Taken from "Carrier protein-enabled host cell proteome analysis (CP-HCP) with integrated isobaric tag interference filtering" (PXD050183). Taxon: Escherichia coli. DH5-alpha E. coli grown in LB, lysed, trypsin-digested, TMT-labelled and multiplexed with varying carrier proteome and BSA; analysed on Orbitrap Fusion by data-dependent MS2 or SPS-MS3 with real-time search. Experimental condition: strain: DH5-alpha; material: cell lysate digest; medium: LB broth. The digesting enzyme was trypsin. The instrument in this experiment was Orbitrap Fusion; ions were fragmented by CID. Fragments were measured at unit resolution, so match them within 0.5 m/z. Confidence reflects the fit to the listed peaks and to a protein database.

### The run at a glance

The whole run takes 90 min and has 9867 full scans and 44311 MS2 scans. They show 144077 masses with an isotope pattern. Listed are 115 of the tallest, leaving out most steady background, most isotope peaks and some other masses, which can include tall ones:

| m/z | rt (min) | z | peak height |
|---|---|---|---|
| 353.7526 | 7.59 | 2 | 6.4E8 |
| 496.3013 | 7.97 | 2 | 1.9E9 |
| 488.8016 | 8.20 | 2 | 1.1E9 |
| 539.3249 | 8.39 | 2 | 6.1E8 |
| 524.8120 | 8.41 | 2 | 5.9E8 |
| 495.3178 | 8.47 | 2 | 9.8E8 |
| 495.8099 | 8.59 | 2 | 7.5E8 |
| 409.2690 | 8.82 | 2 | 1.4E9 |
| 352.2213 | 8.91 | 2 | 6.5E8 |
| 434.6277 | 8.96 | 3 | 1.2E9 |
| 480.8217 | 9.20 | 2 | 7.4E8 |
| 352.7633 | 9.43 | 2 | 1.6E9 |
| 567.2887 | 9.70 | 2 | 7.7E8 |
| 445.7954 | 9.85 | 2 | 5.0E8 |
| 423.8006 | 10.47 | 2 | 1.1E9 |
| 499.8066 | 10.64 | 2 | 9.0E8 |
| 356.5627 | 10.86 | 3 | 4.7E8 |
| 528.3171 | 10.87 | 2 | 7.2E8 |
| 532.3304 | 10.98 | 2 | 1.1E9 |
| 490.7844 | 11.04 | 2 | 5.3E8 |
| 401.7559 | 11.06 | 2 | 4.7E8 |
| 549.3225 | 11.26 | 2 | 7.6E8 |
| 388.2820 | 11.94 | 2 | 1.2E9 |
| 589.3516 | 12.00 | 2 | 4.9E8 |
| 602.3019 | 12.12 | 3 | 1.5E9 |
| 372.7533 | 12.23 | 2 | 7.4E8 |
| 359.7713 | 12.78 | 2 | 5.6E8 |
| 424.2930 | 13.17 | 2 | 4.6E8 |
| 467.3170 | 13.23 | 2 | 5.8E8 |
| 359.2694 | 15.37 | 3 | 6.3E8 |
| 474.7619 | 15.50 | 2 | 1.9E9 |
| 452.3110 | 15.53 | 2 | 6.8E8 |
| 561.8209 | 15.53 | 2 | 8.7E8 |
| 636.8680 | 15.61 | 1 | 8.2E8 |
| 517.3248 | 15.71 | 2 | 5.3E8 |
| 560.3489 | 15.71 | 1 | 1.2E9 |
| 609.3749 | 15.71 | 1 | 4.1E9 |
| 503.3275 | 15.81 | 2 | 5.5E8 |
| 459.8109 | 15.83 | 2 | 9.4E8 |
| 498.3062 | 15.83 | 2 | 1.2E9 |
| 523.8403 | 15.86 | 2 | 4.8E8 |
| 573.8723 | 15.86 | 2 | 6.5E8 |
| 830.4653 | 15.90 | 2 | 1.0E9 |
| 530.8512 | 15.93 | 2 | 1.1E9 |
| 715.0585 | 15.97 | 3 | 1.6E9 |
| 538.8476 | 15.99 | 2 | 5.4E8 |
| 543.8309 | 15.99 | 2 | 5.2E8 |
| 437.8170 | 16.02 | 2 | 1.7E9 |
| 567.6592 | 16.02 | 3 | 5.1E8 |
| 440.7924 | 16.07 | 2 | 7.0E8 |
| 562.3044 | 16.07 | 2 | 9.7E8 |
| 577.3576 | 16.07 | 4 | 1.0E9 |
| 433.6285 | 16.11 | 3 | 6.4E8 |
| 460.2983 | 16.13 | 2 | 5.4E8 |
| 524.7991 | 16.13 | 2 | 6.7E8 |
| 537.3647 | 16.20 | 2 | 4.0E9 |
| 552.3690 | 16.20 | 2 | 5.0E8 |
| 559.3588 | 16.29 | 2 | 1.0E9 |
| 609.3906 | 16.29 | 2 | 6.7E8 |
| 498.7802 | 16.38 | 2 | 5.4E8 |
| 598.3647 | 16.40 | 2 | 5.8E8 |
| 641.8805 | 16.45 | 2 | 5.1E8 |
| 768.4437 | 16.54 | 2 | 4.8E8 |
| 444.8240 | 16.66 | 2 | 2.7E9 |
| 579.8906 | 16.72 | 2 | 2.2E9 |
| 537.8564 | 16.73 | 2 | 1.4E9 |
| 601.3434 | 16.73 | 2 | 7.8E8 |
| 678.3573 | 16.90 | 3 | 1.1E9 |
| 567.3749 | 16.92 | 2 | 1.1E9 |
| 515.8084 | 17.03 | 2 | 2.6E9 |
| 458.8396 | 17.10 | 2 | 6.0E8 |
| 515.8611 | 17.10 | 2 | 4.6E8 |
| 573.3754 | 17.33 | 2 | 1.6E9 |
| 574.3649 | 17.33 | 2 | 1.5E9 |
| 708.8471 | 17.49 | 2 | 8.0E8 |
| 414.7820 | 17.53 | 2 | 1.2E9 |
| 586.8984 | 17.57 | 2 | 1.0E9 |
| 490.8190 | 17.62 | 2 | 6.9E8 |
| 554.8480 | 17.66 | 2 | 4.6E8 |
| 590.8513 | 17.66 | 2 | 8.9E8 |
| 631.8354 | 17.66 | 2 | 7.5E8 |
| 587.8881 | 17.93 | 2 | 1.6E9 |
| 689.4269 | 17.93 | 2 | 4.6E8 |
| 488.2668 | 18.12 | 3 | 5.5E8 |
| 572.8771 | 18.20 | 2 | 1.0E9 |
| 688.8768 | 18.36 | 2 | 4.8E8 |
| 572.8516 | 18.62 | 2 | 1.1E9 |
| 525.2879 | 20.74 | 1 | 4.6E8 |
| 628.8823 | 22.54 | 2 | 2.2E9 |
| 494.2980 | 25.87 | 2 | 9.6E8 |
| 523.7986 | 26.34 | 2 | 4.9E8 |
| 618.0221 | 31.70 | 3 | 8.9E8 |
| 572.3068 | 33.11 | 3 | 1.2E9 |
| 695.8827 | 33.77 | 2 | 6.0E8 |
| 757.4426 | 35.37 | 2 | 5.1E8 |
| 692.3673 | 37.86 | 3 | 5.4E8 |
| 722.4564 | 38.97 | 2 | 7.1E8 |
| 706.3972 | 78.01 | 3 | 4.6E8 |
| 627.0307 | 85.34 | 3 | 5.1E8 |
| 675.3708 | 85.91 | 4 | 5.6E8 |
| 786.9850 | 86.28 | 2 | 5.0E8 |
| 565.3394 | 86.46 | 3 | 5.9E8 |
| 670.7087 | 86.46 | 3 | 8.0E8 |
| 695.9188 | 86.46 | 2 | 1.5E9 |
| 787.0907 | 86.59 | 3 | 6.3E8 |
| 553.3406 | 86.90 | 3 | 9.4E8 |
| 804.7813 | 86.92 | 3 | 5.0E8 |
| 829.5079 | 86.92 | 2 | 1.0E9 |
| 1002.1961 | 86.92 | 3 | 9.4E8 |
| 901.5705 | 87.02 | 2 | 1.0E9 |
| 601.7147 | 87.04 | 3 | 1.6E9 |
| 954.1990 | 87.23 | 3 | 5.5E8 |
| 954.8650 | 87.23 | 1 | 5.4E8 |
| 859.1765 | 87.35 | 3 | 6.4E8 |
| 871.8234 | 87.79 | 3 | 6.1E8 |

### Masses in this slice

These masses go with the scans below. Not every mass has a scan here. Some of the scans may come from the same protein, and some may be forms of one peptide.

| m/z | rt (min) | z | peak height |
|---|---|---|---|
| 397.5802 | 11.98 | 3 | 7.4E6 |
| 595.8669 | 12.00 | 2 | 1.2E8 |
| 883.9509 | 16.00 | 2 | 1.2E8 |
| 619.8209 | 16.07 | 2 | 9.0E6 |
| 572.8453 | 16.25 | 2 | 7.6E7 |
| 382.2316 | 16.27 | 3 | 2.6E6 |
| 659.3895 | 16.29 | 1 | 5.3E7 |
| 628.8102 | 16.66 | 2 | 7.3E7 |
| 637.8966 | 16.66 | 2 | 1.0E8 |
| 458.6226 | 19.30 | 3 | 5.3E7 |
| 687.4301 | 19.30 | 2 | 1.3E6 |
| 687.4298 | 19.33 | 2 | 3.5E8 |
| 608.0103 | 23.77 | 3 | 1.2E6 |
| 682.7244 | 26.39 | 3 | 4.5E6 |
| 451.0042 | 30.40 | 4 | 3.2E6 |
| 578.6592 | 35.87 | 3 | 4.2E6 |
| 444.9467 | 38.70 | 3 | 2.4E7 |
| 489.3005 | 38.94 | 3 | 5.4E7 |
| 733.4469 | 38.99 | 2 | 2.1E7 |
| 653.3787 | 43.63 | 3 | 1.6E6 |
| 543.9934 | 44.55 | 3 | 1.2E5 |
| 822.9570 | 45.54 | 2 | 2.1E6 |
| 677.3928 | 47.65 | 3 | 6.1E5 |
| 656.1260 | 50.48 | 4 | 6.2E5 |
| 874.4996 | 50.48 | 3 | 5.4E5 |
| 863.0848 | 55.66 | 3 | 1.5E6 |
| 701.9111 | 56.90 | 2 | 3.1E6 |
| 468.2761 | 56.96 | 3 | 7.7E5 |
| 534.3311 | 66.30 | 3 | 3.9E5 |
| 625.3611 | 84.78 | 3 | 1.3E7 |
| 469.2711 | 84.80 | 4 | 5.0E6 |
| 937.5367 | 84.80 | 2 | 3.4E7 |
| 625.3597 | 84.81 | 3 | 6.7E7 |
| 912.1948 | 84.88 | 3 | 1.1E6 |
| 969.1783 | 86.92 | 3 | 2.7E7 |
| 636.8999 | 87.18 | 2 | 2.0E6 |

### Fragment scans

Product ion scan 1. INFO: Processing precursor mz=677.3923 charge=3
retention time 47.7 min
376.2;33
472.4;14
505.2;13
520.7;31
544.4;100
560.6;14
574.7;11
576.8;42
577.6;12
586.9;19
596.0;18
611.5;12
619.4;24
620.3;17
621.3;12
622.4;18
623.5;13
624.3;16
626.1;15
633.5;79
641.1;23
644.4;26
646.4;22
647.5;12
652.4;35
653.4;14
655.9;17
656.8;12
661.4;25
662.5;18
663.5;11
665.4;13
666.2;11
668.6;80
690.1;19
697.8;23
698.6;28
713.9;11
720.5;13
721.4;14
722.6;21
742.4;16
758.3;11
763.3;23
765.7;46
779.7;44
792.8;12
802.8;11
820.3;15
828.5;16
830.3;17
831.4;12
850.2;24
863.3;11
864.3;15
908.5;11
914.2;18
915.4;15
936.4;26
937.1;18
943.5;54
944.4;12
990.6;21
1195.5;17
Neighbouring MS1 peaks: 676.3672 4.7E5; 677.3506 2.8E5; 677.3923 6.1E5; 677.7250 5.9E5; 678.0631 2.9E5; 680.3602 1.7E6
Ion assignments: 376.2 y1 | 505.2 y2 | 652.4 y3 | 990.6 y6 | 544.4 y7^2 | 943.5 b6 | 472.4 b6^2 | 520.7 b7^2 | 633.5 b9^2 | 690.1 b10^2 | 653.4 y3 isotope | 944.4 b6 isotope
Leading candidate: [TMT6plex]-RVPETMPPQLFEK[TMT6plex]
Estimated confidence: very high, 99%
Source protein: NAD(P)H dehydrogenase (quinone) (wrbA, P0A8G6)

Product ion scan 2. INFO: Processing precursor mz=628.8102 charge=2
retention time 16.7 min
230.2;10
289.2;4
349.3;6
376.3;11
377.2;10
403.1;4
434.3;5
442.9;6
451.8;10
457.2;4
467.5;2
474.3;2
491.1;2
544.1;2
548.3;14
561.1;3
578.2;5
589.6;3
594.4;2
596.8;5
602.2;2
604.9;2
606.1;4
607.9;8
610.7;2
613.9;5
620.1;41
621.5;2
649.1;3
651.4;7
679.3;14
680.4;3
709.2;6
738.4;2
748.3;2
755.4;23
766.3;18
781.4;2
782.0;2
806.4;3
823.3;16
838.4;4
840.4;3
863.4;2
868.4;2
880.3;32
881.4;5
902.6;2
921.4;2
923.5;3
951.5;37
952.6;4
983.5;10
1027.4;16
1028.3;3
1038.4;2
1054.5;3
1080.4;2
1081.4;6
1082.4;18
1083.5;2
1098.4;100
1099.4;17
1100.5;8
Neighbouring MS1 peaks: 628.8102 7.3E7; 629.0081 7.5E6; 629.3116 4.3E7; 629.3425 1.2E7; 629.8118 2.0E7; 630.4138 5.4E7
Ion assignments: 491.1 y4 | 578.2 y5 | 709.2 y6 | 823.3 y7 | 880.3 y8 | 377.2 b1 | 548.3 b3 | 679.3 b4 | 766.3 b5 | 951.5 b7 | 1082.4 b8 | 561.1 y5-NH3 | 748.3 b5-H2O | 349.3 a1 | 738.4 a5 | 923.5 a7 | 1054.5 a8 | 620.1 prec-H2O^2 | 680.4 b4 isotope | 881.4 y8 isotope | 952.6 b7 isotope | 1083.5 b8 isotope
Leading candidate: [TMT6plex]-FGNMSGQMR
Estimated confidence: very high, 99%
Source protein: NAD(P)H dehydrogenase (quinone) (wrbA, P0A8G6) (or a close relative)

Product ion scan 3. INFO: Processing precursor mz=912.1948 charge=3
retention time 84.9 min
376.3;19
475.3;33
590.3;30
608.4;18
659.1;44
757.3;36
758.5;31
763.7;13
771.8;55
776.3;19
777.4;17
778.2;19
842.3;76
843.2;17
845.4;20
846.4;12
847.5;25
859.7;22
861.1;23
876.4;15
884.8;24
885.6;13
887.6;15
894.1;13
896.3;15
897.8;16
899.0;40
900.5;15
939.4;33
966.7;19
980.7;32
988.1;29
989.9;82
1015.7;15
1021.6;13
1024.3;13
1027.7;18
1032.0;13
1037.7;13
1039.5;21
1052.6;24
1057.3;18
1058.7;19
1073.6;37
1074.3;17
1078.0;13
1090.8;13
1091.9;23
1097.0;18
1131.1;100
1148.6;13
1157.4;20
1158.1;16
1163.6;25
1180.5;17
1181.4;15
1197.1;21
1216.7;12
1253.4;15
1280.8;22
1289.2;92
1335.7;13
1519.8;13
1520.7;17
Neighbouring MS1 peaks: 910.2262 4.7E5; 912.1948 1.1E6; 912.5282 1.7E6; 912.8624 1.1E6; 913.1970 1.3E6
Ion assignments: 376.3 y1 | 475.3 y2 | 590.3 y3 | 776.3 y5 | 939.4 y6 | 1052.6 y7 | 1519.8 y11 | 989.9 y13^2 | 1097.0 y15^2 | 1197.1 y17^2 | 757.3 b5 | 608.4 b7^2 | 842.3 b11^2 | 899.0 b12^2 | 1015.7 b14^2 | 1073.6 b15^2 | 1131.1 b16^2 | 1163.6 y8-H2O
Leading candidate: [TMT6plex]-LAEVDTK[TMT6plex]PQLEIYADDVK[TMT6plex]
Estimated confidence: very high, 99%
Source protein: Iron-sulfur cluster assembly protein SufD (sufD, P77689)

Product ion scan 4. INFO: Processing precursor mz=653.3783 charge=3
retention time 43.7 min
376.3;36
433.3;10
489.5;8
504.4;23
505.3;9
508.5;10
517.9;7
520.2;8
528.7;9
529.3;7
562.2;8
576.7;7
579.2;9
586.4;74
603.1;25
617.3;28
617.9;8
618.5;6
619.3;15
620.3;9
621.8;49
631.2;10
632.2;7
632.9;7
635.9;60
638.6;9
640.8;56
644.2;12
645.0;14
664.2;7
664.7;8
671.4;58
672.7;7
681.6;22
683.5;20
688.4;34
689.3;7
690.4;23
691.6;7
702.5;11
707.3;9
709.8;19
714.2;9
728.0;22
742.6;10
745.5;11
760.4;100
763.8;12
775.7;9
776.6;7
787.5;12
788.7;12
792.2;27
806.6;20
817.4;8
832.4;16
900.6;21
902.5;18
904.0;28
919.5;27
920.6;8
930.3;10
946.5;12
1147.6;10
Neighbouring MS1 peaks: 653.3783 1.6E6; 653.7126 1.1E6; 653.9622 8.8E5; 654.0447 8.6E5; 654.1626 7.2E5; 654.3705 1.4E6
Ion assignments: 376.3 y1 | 504.4 y2 | 617.3 y3 | 688.4 y4 | 787.5 y5 | 902.5 y6 | 576.7 y8^2 | 579.2 b3 | 707.3 b4 | 919.5 b6 | 528.7 b7^2 | 586.4 b8^2 | 635.9 b9^2 | 671.4 b10^2 | 728.0 b11^2 | 792.2 b12^2 | 690.4 y10^2 or b4-NH3 | 505.3 y2 isotope | 920.6 b6 isotope
Leading candidate: [TMT6plex]-AYDQVLHDVAIQK[TMT6plex]
Estimated confidence: very high, 99%
Source protein: 1-deoxy-D-xylulose-5-phosphate synthase (dxs, Q8XE76)

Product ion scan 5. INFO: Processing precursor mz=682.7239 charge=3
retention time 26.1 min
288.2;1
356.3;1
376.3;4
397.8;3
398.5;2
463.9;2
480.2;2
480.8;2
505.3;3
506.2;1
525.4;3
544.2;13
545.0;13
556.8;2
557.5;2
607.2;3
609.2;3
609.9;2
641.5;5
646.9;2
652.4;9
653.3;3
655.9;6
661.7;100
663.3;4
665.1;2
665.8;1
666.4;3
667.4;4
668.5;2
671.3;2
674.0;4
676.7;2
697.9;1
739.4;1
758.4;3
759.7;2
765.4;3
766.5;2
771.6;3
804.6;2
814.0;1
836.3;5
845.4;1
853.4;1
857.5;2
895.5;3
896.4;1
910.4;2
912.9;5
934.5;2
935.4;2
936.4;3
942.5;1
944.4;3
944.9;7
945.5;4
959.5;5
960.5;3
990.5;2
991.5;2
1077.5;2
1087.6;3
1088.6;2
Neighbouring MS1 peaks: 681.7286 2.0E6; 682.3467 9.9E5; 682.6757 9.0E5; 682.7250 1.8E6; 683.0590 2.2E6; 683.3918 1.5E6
Relative to scan 1, this peptide measures about 15.99 Da heavier. Shared peaks include scan 1's y1, y2, y3, y6 and y7^2. Shifted by that mass, divided by the ion's charge: scan 1's b6 to 959.5, b6^2 to 480.2, b9^2 to 641.5.
Ion assignments: 376.3 y1 | 505.3 y2 | 652.4 y3 | 765.4 y4 | 990.5 y6 | 1087.6 y7 | 544.2 y7^2 | 959.5 b6 | 480.2 b6^2 | 641.5 b9^2 | 771.6 b11^2 | 506.2 y2 isotope | 653.3 y3 isotope | 960.5 b6 isotope | 1088.6 y7 isotope
Leading candidate: [TMT6plex]-RVPETM[Oxidation]PPQLFEK[TMT6plex]
Estimated confidence: very high, 99%
Source protein: NAD(P)H dehydrogenase (quinone) (wrbA, P0A8G6)

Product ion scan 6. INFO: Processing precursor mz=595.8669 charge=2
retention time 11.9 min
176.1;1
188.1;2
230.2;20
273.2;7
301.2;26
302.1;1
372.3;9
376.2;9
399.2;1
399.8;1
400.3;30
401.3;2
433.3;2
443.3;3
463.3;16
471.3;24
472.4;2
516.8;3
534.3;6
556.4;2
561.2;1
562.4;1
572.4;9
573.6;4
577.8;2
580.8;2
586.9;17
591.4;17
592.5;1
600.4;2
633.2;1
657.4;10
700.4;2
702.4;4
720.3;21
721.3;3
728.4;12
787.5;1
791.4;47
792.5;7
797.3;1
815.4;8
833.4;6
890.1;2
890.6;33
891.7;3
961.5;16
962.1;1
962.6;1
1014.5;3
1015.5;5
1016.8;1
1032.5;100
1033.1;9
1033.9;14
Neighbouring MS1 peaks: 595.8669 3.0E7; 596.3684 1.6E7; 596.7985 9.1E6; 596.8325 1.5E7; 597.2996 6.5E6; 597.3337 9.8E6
Ion assignments: 376.2 y1 | 463.3 y2 | 534.3 y3 | 591.4 y4 | 720.3 y5 | 791.4 y6 | 890.6 y7 | 301.2 b1 | 400.3 b2 | 471.3 b3 | 600.4 b4 | 657.4 b5 | 728.4 b6 | 815.4 b7 | 702.4 y5-H2O | 273.2 a1 | 372.3 a2 | 443.3 a3 | 572.4 a4 | 700.4 a6 | 586.9 prec-H2O^2 | 401.3 b2 isotope | 472.4 b3 isotope | 592.5 y4 isotope | 721.3 y5 isotope | 792.5 y6 isotope | 891.7 y7 isotope
Leading candidate: [TMT6plex]-AVAEGASK[TMT6plex]
Estimated confidence: very high, 99%
Source protein: NAD(P)H dehydrogenase (quinone) (wrbA, P0A8G6) (or a close relative)

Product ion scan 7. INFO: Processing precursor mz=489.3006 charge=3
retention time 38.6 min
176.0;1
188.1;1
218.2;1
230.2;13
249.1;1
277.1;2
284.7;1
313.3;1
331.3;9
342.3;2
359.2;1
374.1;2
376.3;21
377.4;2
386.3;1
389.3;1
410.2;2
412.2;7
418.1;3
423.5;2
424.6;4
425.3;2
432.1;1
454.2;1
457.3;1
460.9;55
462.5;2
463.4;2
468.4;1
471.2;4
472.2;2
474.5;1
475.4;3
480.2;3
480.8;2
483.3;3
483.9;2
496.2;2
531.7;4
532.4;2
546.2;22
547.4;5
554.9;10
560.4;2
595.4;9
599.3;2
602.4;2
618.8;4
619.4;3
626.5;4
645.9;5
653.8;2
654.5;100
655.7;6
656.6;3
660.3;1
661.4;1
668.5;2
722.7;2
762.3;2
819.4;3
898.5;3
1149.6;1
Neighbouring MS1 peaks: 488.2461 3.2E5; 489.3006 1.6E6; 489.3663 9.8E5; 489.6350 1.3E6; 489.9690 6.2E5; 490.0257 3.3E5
Ion assignments: 376.3 y1 | 496.2 y7^2 | 475.4 b3 | 471.2 y2-H2O | 480.2 b8-H2O^2 | 460.9 y6^2 or b7^2 | 546.2 b4 or y3 | 483.3 prec-H2O^3 | 377.4 y1 isotope
Leading candidate: [TMT6plex]-SGTAQVFGLK[TMT6plex]
Estimated confidence: high, 90%
Source protein: Peptidoglycan D,D-transpeptidase MrdA (mrdA, P0AD67)

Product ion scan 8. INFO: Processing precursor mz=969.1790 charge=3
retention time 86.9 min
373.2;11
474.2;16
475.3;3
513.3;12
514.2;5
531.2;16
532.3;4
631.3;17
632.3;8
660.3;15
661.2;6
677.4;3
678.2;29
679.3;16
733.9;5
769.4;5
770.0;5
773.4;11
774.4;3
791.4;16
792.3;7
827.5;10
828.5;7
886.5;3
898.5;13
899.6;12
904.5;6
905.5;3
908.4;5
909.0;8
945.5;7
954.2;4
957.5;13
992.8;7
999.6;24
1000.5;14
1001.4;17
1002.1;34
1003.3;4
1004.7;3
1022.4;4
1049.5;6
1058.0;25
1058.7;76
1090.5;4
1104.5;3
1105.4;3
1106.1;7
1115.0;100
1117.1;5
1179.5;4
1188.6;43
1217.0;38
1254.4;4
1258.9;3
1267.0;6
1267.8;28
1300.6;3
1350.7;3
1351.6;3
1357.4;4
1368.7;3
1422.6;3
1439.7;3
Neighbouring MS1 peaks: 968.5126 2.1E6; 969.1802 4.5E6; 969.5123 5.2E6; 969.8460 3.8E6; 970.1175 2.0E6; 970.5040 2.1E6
Ion assignments: 373.2 y3 | 474.2 y4 | 531.2 y5 | 678.2 y6 | 791.4 y7 | 904.5 y8 | 1090.5 y10 | 1368.7 y12 | 1439.7 y13 | 954.2 y17^2 | 1004.7 y18^2 | 631.3 b4 | 827.5 b6 | 898.5 b7 | 999.6 b8 | 733.9 b12^2 | 769.4 b13^2 | 908.4 b15^2 | 1001.4 b17^2 | 1058.0 b18^2 | 1115.0 b19^2 | 1188.6 b20^2 | 1217.0 b21^2 | 1267.0 b22^2 | 513.3 y5-H2O | 660.3 y6-H2O | 773.4 y7-H2O | 886.5 y8-H2O | 957.5 y9-H2O | 1350.7 y12-H2O | 1422.6 y13-NH3 | 475.3 y4 isotope | 514.2 y5-H2O isotope | 632.3 b4 isotope | 661.2 y6-H2O isotope | 679.3 y6 isotope | 792.3 y7 isotope | 1000.5 b8 isotope
Leading candidate: [TMT6plex]-TQTAPVATPQELADYDAIIFGTPTR
Estimated confidence: very high, 99%
Source protein: NAD(P)H dehydrogenase (quinone) (wrbA, P0A8G6)

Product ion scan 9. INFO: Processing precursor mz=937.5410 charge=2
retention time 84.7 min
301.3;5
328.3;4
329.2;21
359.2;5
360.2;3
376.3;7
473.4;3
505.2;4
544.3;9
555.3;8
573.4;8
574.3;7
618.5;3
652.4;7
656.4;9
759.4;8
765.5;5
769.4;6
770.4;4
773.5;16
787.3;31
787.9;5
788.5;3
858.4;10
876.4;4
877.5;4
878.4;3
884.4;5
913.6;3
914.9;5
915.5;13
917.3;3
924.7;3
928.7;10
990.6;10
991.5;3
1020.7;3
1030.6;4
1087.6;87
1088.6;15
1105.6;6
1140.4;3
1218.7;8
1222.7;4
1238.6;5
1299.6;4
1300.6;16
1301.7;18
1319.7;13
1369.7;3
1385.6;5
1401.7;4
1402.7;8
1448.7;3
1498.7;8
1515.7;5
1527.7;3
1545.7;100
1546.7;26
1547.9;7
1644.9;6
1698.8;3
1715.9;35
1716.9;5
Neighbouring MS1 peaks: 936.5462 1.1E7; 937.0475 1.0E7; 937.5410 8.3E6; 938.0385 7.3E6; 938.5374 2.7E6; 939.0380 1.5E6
Compared with scan 1, this peptide measures about 156.09 Da lighter. Shared peaks include that scan's y1, y2, y3, y6 and y7^2. Shifted by that mass: scan 1's b6 to 787.3 (b5 here).
Ion assignments: 376.3 y1 | 505.2 y2 | 652.4 y3 | 765.5 y4 | 990.6 y6 | 1087.6 y7 | 544.3 y7^2 | 1218.7 y8 | 1319.7 y9 | 1448.7 y10 | 1545.7 y11 | 773.5 y11^2 | 329.2 b1 | 555.3 b3 | 656.4 b4 | 787.3 b5 | 884.4 b6 | 1222.7 b9 | 1369.7 b10 | 1498.7 b11 | 359.2 y1-NH3 | 1301.7 y9-H2O | 1527.7 y11-H2O | 769.4 b5-H2O | 301.3 a1 | 759.4 a5 | 928.7 prec-H2O^2 | 991.5 y6 isotope | 1088.6 y7 isotope | 1546.7 y11 isotope
Leading candidate: [TMT6plex]-VPETMPPQLFEK[TMT6plex]
Estimated confidence: very high, 99%
Source protein: NAD(P)H dehydrogenase (quinone) (wrbA, P0A8G6)

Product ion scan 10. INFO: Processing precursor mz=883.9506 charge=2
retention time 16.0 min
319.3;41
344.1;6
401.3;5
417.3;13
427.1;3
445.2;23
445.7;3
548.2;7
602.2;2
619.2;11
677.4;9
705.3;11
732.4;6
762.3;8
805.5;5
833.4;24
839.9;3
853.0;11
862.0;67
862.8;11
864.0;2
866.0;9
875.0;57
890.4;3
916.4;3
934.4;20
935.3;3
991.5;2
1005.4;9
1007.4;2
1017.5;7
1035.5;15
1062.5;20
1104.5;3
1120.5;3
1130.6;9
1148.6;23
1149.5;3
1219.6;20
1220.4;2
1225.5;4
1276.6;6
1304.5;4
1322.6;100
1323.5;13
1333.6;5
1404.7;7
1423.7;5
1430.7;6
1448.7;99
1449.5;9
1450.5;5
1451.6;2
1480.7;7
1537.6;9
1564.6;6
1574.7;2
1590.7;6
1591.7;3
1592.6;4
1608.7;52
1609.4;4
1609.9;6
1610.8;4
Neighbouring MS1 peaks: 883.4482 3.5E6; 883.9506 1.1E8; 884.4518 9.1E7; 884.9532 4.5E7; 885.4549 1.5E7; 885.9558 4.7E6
Ion assignments: 319.3 y3 | 548.2 y6 | 619.2 y7 | 732.4 y8 | 1005.4 y11 | 1062.5 y12 | 1225.5 y13 | 1322.6 y14 | 1423.7 y15 | 1480.7 y16 | 344.1 b2 | 445.2 b3 | 705.3 b5 | 762.3 b6 | 1035.5 b9 | 1148.6 b10 | 1219.6 b11 | 1276.6 b12 | 1333.6 b13 | 1448.7 b14 | 1592.6 b16 | 602.2 y7-NH3 | 1304.5 y14-H2O | 427.1 b3-H2O | 1017.5 b9-H2O | 1130.6 b10-H2O | 1430.7 b14-H2O | 1574.7 b16-H2O | 677.4 a5 | 805.5 a7 | 1007.4 a9 | 1120.5 a10 | 1564.6 a16 | 417.3 a3 or y9^2 | 833.4 b7 or y9 | 934.4 y10 or b8 | 875.0 prec-H2O^2 | 1149.5 b10 isotope | 1220.4 b11 isotope | 1323.5 y14 isotope | 1449.5 b14 isotope
Leading candidate: [TMT6plex]-GGTPYGATTIAGGDGSR
Estimated confidence: very high, 99%
Source protein: NAD(P)H dehydrogenase (quinone) (wrbA, P0A8G6) (or a close relative)

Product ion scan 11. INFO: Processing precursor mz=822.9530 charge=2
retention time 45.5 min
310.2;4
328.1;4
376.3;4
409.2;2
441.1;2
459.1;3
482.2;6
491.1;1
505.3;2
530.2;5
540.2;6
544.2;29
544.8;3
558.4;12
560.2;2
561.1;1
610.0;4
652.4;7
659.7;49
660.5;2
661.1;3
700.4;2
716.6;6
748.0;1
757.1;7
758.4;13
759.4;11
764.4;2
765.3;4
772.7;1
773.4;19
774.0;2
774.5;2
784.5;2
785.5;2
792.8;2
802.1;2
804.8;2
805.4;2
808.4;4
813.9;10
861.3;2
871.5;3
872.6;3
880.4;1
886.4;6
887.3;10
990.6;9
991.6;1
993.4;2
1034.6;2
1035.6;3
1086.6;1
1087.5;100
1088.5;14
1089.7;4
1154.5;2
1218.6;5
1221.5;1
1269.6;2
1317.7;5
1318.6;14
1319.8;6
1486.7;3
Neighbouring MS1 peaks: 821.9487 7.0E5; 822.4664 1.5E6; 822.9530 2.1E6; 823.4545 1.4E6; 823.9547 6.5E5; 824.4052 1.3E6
Against scan 9, the neutral mass is about 229.18 Da lighter. Shared peaks include scan 9's y1, y2, y3, y6, y7, y7^2, y8 and y11^2. Moved by the same mass: that scan's b5 to 558.4, b11 to 1269.6.
Ion assignments: 376.3 y1 | 505.3 y2 | 652.4 y3 | 990.6 y6 | 1087.5 y7 | 544.2 y7^2 | 1218.6 y8 | 610.0 y8^2 | 660.5 y9^2 | 773.4 y11^2 | 558.4 b5 | 1269.6 b11 | 540.2 b5-H2O | 813.9 prec-H2O^2 | 991.6 y6 isotope | 1088.5 y7 isotope
Leading candidate: VPETMPPQLFEK[TMT6plex]
Estimated confidence: very high, 99%
Source protein: NAD(P)H dehydrogenase (quinone) (wrbA, P0A8G6)

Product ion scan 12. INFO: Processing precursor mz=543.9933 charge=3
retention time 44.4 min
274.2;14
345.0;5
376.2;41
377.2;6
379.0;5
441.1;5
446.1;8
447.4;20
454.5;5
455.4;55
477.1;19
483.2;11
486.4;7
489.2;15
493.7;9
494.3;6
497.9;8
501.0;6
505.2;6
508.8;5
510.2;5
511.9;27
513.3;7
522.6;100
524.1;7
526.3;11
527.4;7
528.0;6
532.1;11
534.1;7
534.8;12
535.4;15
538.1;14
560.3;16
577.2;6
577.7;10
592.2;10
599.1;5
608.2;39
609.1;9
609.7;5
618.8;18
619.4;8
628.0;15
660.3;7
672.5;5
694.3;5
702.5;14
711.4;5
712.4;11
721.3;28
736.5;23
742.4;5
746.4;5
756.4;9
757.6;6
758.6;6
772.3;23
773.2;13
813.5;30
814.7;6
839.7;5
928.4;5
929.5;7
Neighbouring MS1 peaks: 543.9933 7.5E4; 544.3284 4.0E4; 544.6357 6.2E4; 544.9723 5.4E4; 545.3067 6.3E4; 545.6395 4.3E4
Ion assignments: 376.2 y1 | 477.1 y2 | 608.2 y3 | 721.3 y4 | 486.4 y6^2 | 772.3 b5 | 455.4 b6^2 | 511.9 b7^2 | 577.7 b8^2 | 628.0 b9^2 | 618.8 b9-H2O^2 | 538.1 prec-H2O^3 | 377.2 y1 isotope | 609.1 y3 isotope | 773.2 b5 isotope
Leading candidate: [TMT6plex]-GPQFLHIMTK[TMT6plex]
Estimated confidence: very high, 99%
Source protein: 1-deoxy-D-xylulose-5-phosphate synthase (dxs, Q8XE76)

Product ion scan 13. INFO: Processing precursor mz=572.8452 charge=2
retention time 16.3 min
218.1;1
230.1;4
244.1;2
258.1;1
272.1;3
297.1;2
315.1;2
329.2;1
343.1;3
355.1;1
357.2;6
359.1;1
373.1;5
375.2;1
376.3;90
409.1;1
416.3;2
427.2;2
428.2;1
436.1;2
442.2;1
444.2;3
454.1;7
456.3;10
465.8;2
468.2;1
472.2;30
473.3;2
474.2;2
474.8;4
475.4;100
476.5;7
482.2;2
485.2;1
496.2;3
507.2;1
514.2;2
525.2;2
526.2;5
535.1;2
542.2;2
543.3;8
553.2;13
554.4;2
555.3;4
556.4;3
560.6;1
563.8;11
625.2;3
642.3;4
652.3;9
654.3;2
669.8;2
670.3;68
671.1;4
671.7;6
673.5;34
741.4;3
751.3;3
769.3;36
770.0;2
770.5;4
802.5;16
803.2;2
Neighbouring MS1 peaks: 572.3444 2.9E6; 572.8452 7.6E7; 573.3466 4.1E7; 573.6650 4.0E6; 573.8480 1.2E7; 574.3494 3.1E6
Ion assignments: 376.3 y1 | 475.4 y2 | 673.5 y4 | 802.5 y5 | 272.1 b3 | 343.1 b4 | 472.2 b5 | 670.3 b7 | 769.3 b8 | 553.2 b6-H2O | 652.3 b7-H2O | 444.2 a5 | 563.8 prec-H2O^2 | 473.3 b5 isotope | 476.5 y2 isotope | 554.4 b6-H2O isotope
Leading candidate: VDGAEVVVK[TMT6plex]
Estimated confidence: very high, 99%
Source protein: NAD(P)H dehydrogenase (quinone) (wrbA, P0A8G6) (or a close relative)

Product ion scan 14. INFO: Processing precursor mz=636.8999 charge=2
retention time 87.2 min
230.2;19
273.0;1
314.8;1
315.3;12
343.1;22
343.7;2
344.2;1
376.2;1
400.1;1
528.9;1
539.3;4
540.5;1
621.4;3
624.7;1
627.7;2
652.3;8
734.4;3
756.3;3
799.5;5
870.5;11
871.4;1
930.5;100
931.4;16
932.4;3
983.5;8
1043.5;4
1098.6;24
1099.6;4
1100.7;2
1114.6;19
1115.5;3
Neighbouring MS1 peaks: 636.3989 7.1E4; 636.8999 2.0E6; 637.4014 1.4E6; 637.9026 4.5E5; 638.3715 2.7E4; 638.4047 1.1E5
Ion assignments: 621.4 y5 | 734.4 y6 | 930.5 y8 | 343.1 b1 | 539.3 b3 | 652.3 b4 | 799.5 b5 | 870.5 b6 | 983.5 b7 | 1098.6 b8 | 315.3 a1 | 627.7 prec-H2O^2 | 540.5 b3 isotope | 871.4 b6 isotope | 931.4 y8 isotope | 1099.6 b8 isotope
Leading candidate: [TMT6plex]-LPVLFAIDR
Estimated confidence: very high, 99%
Source protein: 1-deoxy-D-xylulose-5-phosphate synthase (dxs, Q8XE76)

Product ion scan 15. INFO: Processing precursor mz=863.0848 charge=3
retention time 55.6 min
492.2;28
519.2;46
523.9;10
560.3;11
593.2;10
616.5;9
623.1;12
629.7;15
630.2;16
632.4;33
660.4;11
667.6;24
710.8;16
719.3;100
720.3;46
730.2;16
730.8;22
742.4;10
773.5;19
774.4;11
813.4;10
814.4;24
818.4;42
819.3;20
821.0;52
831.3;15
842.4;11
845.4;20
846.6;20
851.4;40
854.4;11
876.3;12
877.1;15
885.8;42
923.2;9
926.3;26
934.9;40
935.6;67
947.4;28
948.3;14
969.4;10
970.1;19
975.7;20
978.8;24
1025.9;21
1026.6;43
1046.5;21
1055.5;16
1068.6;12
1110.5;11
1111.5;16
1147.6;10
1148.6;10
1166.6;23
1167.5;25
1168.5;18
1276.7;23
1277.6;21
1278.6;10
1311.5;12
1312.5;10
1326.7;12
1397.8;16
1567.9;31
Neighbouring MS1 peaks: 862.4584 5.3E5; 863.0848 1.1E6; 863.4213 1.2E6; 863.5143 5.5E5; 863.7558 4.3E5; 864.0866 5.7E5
Ion assignments: 519.2 y4 | 632.4 y5 | 719.3 y6 | 818.4 y7 | 947.4 y8 | 1110.5 y9 | 1167.5 y10 | 1311.5 y12 | 492.2 b2 | 660.4 b4 | 773.5 b5 | 1046.5 b8 | 1147.6 b9 | 1276.7 b10 | 667.6 b11^2 | 710.8 b12^2 | 821.0 b14^2 | 885.8 b15^2 | 934.9 b16^2 | 978.8 b17^2 | 842.4 b6-H2O | 876.3 b15-H2O^2 | 969.4 b17-H2O^2 | 1025.9 b18-H2O^2 | 720.3 y6 isotope | 774.4 b5 isotope | 819.3 y7 isotope | 948.3 y8 isotope | 1168.5 y10 isotope | 1277.6 b10 isotope | 1312.5 y12 isotope
Leading candidate: [TMT6plex]-YVPALSDATEGSGYEVSINDDR
Estimated confidence: very high, 99%
Source protein: Iron-sulfur cluster assembly protein SufD (sufD, P77689)

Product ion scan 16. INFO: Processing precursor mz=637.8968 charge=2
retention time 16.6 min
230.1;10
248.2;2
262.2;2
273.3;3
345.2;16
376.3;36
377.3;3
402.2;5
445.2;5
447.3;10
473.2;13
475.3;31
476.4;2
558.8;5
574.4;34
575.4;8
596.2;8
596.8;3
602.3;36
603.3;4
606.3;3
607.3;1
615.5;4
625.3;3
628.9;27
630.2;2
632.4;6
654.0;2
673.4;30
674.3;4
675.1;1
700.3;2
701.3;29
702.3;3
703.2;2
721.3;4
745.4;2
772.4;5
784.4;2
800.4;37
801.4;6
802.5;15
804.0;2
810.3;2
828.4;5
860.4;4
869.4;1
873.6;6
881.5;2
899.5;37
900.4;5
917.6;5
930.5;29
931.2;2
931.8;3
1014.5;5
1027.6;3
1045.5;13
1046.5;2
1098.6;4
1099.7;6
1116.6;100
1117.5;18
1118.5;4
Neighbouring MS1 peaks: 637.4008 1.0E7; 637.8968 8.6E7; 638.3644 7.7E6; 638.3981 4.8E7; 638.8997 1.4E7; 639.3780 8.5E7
Relative to scan 13, the neutral mass is about 130.10 Da heavier. Shared peaks include scan 13's y1, y2, y4 and y5. Shifted by that mass: that scan's b3 to 402.2 (b2 here), b4 to 473.2 (b3 here), b5 to 602.3 (b4 here), b7 to 800.4 (b6 here), b8 to 899.5 (b7 here).
Ion assignments: 376.3 y1 | 475.3 y2 | 574.4 y3 | 673.4 y4 | 802.5 y5 | 873.6 y6 | 930.5 y7 | 345.2 b1 | 402.2 b2 | 473.2 b3 | 602.3 b4 | 701.3 b5 | 800.4 b6 | 899.5 b7 | 784.4 y5-H2O | 881.5 b7-H2O | 445.2 a3 | 772.4 a6 | 628.9 prec-H2O^2 | 377.3 y1 isotope | 476.4 y2 isotope | 575.4 y3 isotope | 603.3 b4 isotope | 674.3 y4 isotope | 702.3 b5 isotope | 801.4 b6 isotope | 900.4 b7 isotope
Leading candidate: [TMT6plex]-DGAEVVVK[TMT6plex]
Estimated confidence: very high, 99%
Source protein: NAD(P)H dehydrogenase (quinone) (wrbA, P0A8G6) (or a close relative)

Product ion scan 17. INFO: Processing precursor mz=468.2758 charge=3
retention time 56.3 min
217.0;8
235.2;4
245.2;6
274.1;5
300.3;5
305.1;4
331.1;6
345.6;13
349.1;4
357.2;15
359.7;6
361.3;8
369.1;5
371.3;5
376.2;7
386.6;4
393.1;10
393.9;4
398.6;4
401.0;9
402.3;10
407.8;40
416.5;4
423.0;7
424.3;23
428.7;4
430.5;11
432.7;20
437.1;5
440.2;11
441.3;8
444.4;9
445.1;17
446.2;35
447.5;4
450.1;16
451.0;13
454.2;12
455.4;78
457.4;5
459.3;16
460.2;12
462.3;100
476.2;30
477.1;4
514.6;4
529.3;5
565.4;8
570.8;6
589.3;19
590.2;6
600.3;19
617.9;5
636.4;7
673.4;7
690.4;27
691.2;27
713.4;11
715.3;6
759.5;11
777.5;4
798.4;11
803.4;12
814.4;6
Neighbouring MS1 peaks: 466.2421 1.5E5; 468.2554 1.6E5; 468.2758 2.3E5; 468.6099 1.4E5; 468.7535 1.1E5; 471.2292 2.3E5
Ion assignments: 274.1 y2 | 361.3 y3 | 476.2 y4 | 589.3 y5 | 690.4 y6 | 345.6 y6^2 | 803.4 y7 | 402.3 y7^2 | 529.3 b3 | 600.3 b4 | 713.4 b5 | 357.2 b5^2 | 814.4 b6 | 407.8 b6^2 | 565.4 b9^2 | 673.4 y6-NH3 | 455.4 b7-H2O^2 | 462.3 prec-H2O^3 | 477.1 y4 isotope | 590.2 y5 isotope
Leading candidate: [TMT6plex]-DALALTLDSVR
Estimated confidence: very high, 99%
Source protein: Iron-sulfur cluster assembly protein SufD (sufD, P77689)

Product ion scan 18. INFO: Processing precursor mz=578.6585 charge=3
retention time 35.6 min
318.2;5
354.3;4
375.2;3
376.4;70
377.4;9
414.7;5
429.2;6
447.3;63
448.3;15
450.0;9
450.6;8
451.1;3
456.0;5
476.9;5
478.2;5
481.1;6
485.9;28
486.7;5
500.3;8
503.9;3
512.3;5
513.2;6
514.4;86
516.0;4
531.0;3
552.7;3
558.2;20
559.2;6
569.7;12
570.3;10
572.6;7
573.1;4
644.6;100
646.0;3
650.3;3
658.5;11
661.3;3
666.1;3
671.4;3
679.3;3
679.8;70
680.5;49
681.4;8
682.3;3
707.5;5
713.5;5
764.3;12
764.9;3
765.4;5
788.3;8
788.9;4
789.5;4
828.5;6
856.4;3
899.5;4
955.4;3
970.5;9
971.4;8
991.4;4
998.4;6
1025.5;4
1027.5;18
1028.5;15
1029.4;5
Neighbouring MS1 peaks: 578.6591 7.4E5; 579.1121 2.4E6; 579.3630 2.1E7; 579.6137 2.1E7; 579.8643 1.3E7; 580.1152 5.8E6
Ion assignments: 376.4 y1 | 447.3 y2 | 707.5 y4 | 764.3 y5 | 713.5 b5 | 828.5 b6 | 414.7 b6^2 | 899.5 b7 | 450.0 b7^2 | 970.5 b8 | 485.9 b8^2 | 1027.5 b9 | 514.4 b9^2 | 644.6 b11^2 | 679.8 b12^2 | 377.4 y1 isotope | 448.3 y2 isotope | 1028.5 b9 isotope
Leading candidate: [TMT6plex]-AELGLDAAGMEAK[TMT6plex]
Estimated confidence: very high, 99%
Source protein: 1-deoxy-D-xylulose-5-phosphate synthase (dxs, Q8XE76)

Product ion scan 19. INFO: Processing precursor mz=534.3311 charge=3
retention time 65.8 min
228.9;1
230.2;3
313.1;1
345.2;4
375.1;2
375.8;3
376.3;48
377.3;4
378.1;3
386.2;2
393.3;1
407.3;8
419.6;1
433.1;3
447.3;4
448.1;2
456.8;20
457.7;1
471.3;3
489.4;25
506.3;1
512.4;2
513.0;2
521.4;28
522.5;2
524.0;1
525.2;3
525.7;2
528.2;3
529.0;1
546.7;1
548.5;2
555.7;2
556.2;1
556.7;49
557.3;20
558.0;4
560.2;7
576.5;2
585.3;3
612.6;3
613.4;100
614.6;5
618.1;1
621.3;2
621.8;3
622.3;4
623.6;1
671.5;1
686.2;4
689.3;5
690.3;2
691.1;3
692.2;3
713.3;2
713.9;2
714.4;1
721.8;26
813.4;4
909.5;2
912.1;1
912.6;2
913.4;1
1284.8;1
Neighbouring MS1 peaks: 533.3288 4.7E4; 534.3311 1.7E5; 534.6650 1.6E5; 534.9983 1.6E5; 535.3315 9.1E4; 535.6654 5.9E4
Ion assignments: 376.3 y1 | 489.4 y2 | 560.2 y3 | 689.3 y4 | 345.2 y4^2 | 585.3 b4 | 813.4 b6 | 407.3 b6^2 | 912.6 b7 | 456.8 b7^2 | 521.4 b8^2 | 556.7 b9^2 | 613.4 b10^2 | 471.3 y2-H2O | 377.3 y1 isotope | 690.3 y4 isotope
Leading candidate: [TMT6plex]-NAGIEVVEALK[TMT6plex]
Estimated confidence: very high, 99%
Source protein: Cardiolipin synthase A (clsA, Q8XCC6)

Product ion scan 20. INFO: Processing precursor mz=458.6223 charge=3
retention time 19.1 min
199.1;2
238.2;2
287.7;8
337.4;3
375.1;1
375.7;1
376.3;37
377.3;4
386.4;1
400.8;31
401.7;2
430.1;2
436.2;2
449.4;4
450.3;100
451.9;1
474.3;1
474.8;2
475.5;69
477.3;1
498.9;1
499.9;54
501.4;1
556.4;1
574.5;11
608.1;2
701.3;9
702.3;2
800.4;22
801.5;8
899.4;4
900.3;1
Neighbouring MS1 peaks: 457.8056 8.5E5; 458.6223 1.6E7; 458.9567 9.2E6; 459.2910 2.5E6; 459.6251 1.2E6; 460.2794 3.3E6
Compared with scan 13, the neutral mass is about 229.17 Da heavier. Recurring here: scan 13's y1 and y2. Moved by the same mass: that scan's b5 to 701.3, b7 to 899.4.
Ion assignments: 376.3 y1 | 475.5 y2 | 574.5 y3 | 287.7 y3^2 | 337.4 y4^2 | 701.3 b5 | 800.4 b6 | 400.8 b6^2 | 899.4 b7 | 450.3 b7^2 | 499.9 b8^2 | 377.3 y1 isotope | 702.3 b5 isotope | 801.5 b6 isotope | 900.3 b7 isotope
Leading candidate: [TMT6plex]-VDGAEVVVK[TMT6plex]
Estimated confidence: very high, 99%
Source protein: NAD(P)H dehydrogenase (quinone) (wrbA, P0A8G6) (or a close relative)

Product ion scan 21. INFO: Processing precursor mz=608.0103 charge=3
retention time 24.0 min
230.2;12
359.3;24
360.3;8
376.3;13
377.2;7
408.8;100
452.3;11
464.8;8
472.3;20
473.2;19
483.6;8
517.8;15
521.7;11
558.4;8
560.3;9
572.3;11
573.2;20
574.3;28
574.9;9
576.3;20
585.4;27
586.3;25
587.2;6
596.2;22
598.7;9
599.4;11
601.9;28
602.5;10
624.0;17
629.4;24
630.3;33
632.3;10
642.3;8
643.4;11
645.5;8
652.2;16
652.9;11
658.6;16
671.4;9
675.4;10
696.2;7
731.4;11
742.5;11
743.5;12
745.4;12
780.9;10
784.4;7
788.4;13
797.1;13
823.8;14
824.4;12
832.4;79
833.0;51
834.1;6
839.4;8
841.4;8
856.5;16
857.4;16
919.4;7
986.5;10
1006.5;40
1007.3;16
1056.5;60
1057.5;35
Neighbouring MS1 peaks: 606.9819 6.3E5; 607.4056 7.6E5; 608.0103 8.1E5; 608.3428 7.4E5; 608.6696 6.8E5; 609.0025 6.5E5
Ion assignments: 576.3 y5 | 675.4 y6 | 919.4 y8 | 1006.5 y9 | 408.8 b3^2 | 517.8 b5^2 | 574.3 b6^2 | 624.0 b7^2 | 652.2 b8^2 | 745.4 b9^2 | 780.9 b10^2 | 824.4 b11^2 | 558.4 y5-H2O | 788.4 y7 or a3 | 1007.3 y9 isotope
Leading candidate: [TMT6plex]-K[TMT6plex]NDSMLVGWASR
Estimated confidence: very high, 99%
Source protein: Cardiolipin synthase A (clsA, Q8XCC6)

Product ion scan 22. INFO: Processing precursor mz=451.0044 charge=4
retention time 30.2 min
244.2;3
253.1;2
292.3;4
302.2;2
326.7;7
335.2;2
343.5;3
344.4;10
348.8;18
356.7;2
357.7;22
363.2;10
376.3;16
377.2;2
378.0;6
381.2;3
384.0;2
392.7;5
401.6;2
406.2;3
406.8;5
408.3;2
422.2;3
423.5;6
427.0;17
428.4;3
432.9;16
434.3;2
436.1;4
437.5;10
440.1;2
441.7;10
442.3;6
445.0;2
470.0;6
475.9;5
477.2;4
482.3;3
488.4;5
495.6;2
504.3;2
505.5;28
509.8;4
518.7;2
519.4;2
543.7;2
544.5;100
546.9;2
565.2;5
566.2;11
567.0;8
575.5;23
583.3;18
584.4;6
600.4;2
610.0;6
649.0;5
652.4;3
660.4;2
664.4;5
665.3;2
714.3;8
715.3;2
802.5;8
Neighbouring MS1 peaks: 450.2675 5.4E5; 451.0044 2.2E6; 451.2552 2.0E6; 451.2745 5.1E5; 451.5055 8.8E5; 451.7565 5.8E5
Against scan 1, this peptide measures about 229.17 Da lighter. Recurring here: that scan's y1, y2, y3 and y7^2. Moved by the same mass, divided by the ion's charge: that scan's b6 to 714.3, b6^2 to 357.7, b10^2 to 575.5.
Ion assignments: 376.3 y1 | 505.5 y2 | 652.4 y3 | 544.5 y7^2 | 660.4 y9^2 | 482.3 b4 | 583.3 b5 | 714.3 b6 | 357.7 b6^2 | 575.5 b10^2 | 348.8 b6-H2O^2 | 566.2 b5-NH3 or b10-H2O^2 | 377.2 y1 isotope | 584.4 b5 isotope | 715.3 b6 isotope
Leading candidate: RVPETMPPQLFEK[TMT6plex]
Estimated confidence: very high, 99%
Source protein: NAD(P)H dehydrogenase (quinone) (wrbA, P0A8G6)

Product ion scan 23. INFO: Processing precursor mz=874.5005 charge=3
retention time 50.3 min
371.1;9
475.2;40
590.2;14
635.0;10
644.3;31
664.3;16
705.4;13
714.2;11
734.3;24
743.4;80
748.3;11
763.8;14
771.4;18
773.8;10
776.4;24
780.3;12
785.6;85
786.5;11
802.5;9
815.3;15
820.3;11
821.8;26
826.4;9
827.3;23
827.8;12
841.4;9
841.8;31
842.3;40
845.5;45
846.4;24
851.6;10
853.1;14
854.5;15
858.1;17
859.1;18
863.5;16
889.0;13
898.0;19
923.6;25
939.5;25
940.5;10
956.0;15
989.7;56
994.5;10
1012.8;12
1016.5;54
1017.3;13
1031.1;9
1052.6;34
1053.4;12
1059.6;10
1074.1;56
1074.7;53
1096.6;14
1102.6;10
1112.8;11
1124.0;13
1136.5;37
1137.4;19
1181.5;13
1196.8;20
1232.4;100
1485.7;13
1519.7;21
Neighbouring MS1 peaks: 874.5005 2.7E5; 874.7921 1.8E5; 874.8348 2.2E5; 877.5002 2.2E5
Against scan 3, this peptide measures about 113.08 Da lighter. Shared peaks include scan 3's y2, y3, y5, y6, y7, y11, y13^2 and y15^2. Moved by the same mass, divided by the ion's charge: that scan's b5 to 644.3 (b4 here), b11^2 to 785.6 (b10^2 here), b12^2 to 842.3 (b11^2 here), b15^2 to 1016.5 (b14^2 here), b16^2 to 1074.1 (b15^2 here).
Ion assignments: 475.2 y2 | 590.2 y3 | 705.4 y4 | 776.4 y5 | 939.5 y6 | 1052.6 y7 | 1181.5 y8 | 1519.7 y11 | 989.7 y13^2 | 1096.6 y15^2 | 644.3 b4 | 1102.6 b6 | 664.3 b8^2 | 785.6 b10^2 | 842.3 b11^2 | 923.6 b12^2 | 1016.5 b14^2 | 1074.1 b15^2 | 940.5 y6 isotope
Leading candidate: [TMT6plex]-AEVDTK[TMT6plex]PQLEIYADDVK[TMT6plex]
Estimated confidence: very high, 99%
Source protein: Iron-sulfur cluster assembly protein SufD (sufD, P77689)

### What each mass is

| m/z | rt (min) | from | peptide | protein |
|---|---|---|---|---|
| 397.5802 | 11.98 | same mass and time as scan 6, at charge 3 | [TMT6plex]-AVAEGASK[TMT6plex] | wrbA (or a close relative) |
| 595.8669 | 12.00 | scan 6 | [TMT6plex]-AVAEGASK[TMT6plex] | wrbA (or a close relative) |
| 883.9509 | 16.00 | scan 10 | [TMT6plex]-GGTPYGATTIAGGDGSR | wrbA (or a close relative) |
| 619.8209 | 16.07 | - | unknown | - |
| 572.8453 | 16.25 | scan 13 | VDGAEVVVK[TMT6plex] | wrbA (or a close relative) |
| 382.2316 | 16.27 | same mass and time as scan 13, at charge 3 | VDGAEVVVK[TMT6plex] | wrbA (or a close relative) |
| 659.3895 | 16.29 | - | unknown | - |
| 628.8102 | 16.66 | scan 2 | [TMT6plex]-FGNMSGQMR | wrbA (or a close relative) |
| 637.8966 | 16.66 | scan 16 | [TMT6plex]-DGAEVVVK[TMT6plex] | wrbA (or a close relative) |
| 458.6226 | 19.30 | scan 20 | [TMT6plex]-VDGAEVVVK[TMT6plex] | wrbA (or a close relative) |
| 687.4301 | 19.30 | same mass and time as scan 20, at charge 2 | [TMT6plex]-VDGAEVVVK[TMT6plex] | wrbA (or a close relative) |
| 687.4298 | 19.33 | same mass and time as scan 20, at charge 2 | [TMT6plex]-VDGAEVVVK[TMT6plex] | wrbA (or a close relative) |
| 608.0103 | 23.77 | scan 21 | [TMT6plex]-K[TMT6plex]NDSMLVGWASR | clsA |
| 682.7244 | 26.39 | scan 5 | [TMT6plex]-RVPETM[Oxidation]PPQLFEK[TMT6plex] | wrbA |
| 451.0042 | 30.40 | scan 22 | RVPETMPPQLFEK[TMT6plex] | wrbA |
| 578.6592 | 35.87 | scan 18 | [TMT6plex]-AELGLDAAGMEAK[TMT6plex] | dxs |
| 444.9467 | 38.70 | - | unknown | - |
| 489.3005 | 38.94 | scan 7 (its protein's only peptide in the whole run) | [TMT6plex]-SGTAQVFGLK[TMT6plex] | mrdA (rests on one peptide) |
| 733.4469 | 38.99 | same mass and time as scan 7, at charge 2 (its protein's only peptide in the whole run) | [TMT6plex]-SGTAQVFGLK[TMT6plex] | mrdA (rests on one peptide) |
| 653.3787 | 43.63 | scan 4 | [TMT6plex]-AYDQVLHDVAIQK[TMT6plex] | dxs |
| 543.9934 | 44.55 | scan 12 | [TMT6plex]-GPQFLHIMTK[TMT6plex] | dxs |
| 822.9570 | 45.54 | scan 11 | VPETMPPQLFEK[TMT6plex] | wrbA |
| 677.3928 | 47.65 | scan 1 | [TMT6plex]-RVPETMPPQLFEK[TMT6plex] | wrbA |
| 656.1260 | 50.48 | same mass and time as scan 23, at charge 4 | [TMT6plex]-AEVDTK[TMT6plex]PQLEIYADDVK[TMT6plex] | sufD |
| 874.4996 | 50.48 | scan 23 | [TMT6plex]-AEVDTK[TMT6plex]PQLEIYADDVK[TMT6plex] | sufD |
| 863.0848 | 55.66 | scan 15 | [TMT6plex]-YVPALSDATEGSGYEVSINDDR | sufD |
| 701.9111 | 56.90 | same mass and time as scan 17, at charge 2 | [TMT6plex]-DALALTLDSVR | sufD |
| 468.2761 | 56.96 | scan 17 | [TMT6plex]-DALALTLDSVR | sufD |
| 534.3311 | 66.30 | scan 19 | [TMT6plex]-NAGIEVVEALK[TMT6plex] | clsA |
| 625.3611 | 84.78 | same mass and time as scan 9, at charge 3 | [TMT6plex]-VPETMPPQLFEK[TMT6plex] | wrbA |
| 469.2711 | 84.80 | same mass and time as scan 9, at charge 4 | [TMT6plex]-VPETMPPQLFEK[TMT6plex] | wrbA |
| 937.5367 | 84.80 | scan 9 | [TMT6plex]-VPETMPPQLFEK[TMT6plex] | wrbA |
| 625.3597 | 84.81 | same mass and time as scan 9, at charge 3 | [TMT6plex]-VPETMPPQLFEK[TMT6plex] | wrbA |
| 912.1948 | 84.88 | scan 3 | [TMT6plex]-LAEVDTK[TMT6plex]PQLEIYADDVK[TMT6plex] | sufD |
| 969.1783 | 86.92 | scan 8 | [TMT6plex]-TQTAPVATPQELADYDAIIFGTPTR | wrbA |
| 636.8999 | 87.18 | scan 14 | [TMT6plex]-LPVLFAIDR | dxs |

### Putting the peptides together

- Scans 1, 2, 5, 6, 8, 9, 10, 11, 13, 16, 20 and 22: 8 peptides of NAD(P)H dehydrogenase (quinone) (wrbA, P0A8G6). These scans cover residues 21-50, 55-88 and 156-172 of its 198 residues. 5 of the peptides could also come from a close relative.
- Scans 3, 15, 17 and 23: 4 peptides of Iron-sulfur cluster assembly protein SufD (sufD, P77689). These scans cover residues 75-85, 93-114 and 340-357 of its 423 residues.
- Scans 4, 12, 14 and 18: 4 peptides of 1-deoxy-D-xylulose-5-phosphate synthase (dxs, Q8XE76). These scans cover residues 274-283, 399-420 and 602-614 of its 620 residues.
- Scans 19 and 21: 2 peptides of Cardiolipin synthase A (clsA, Q8XCC6). These scans cover residues 198-208 and 371-382 of its 486 residues.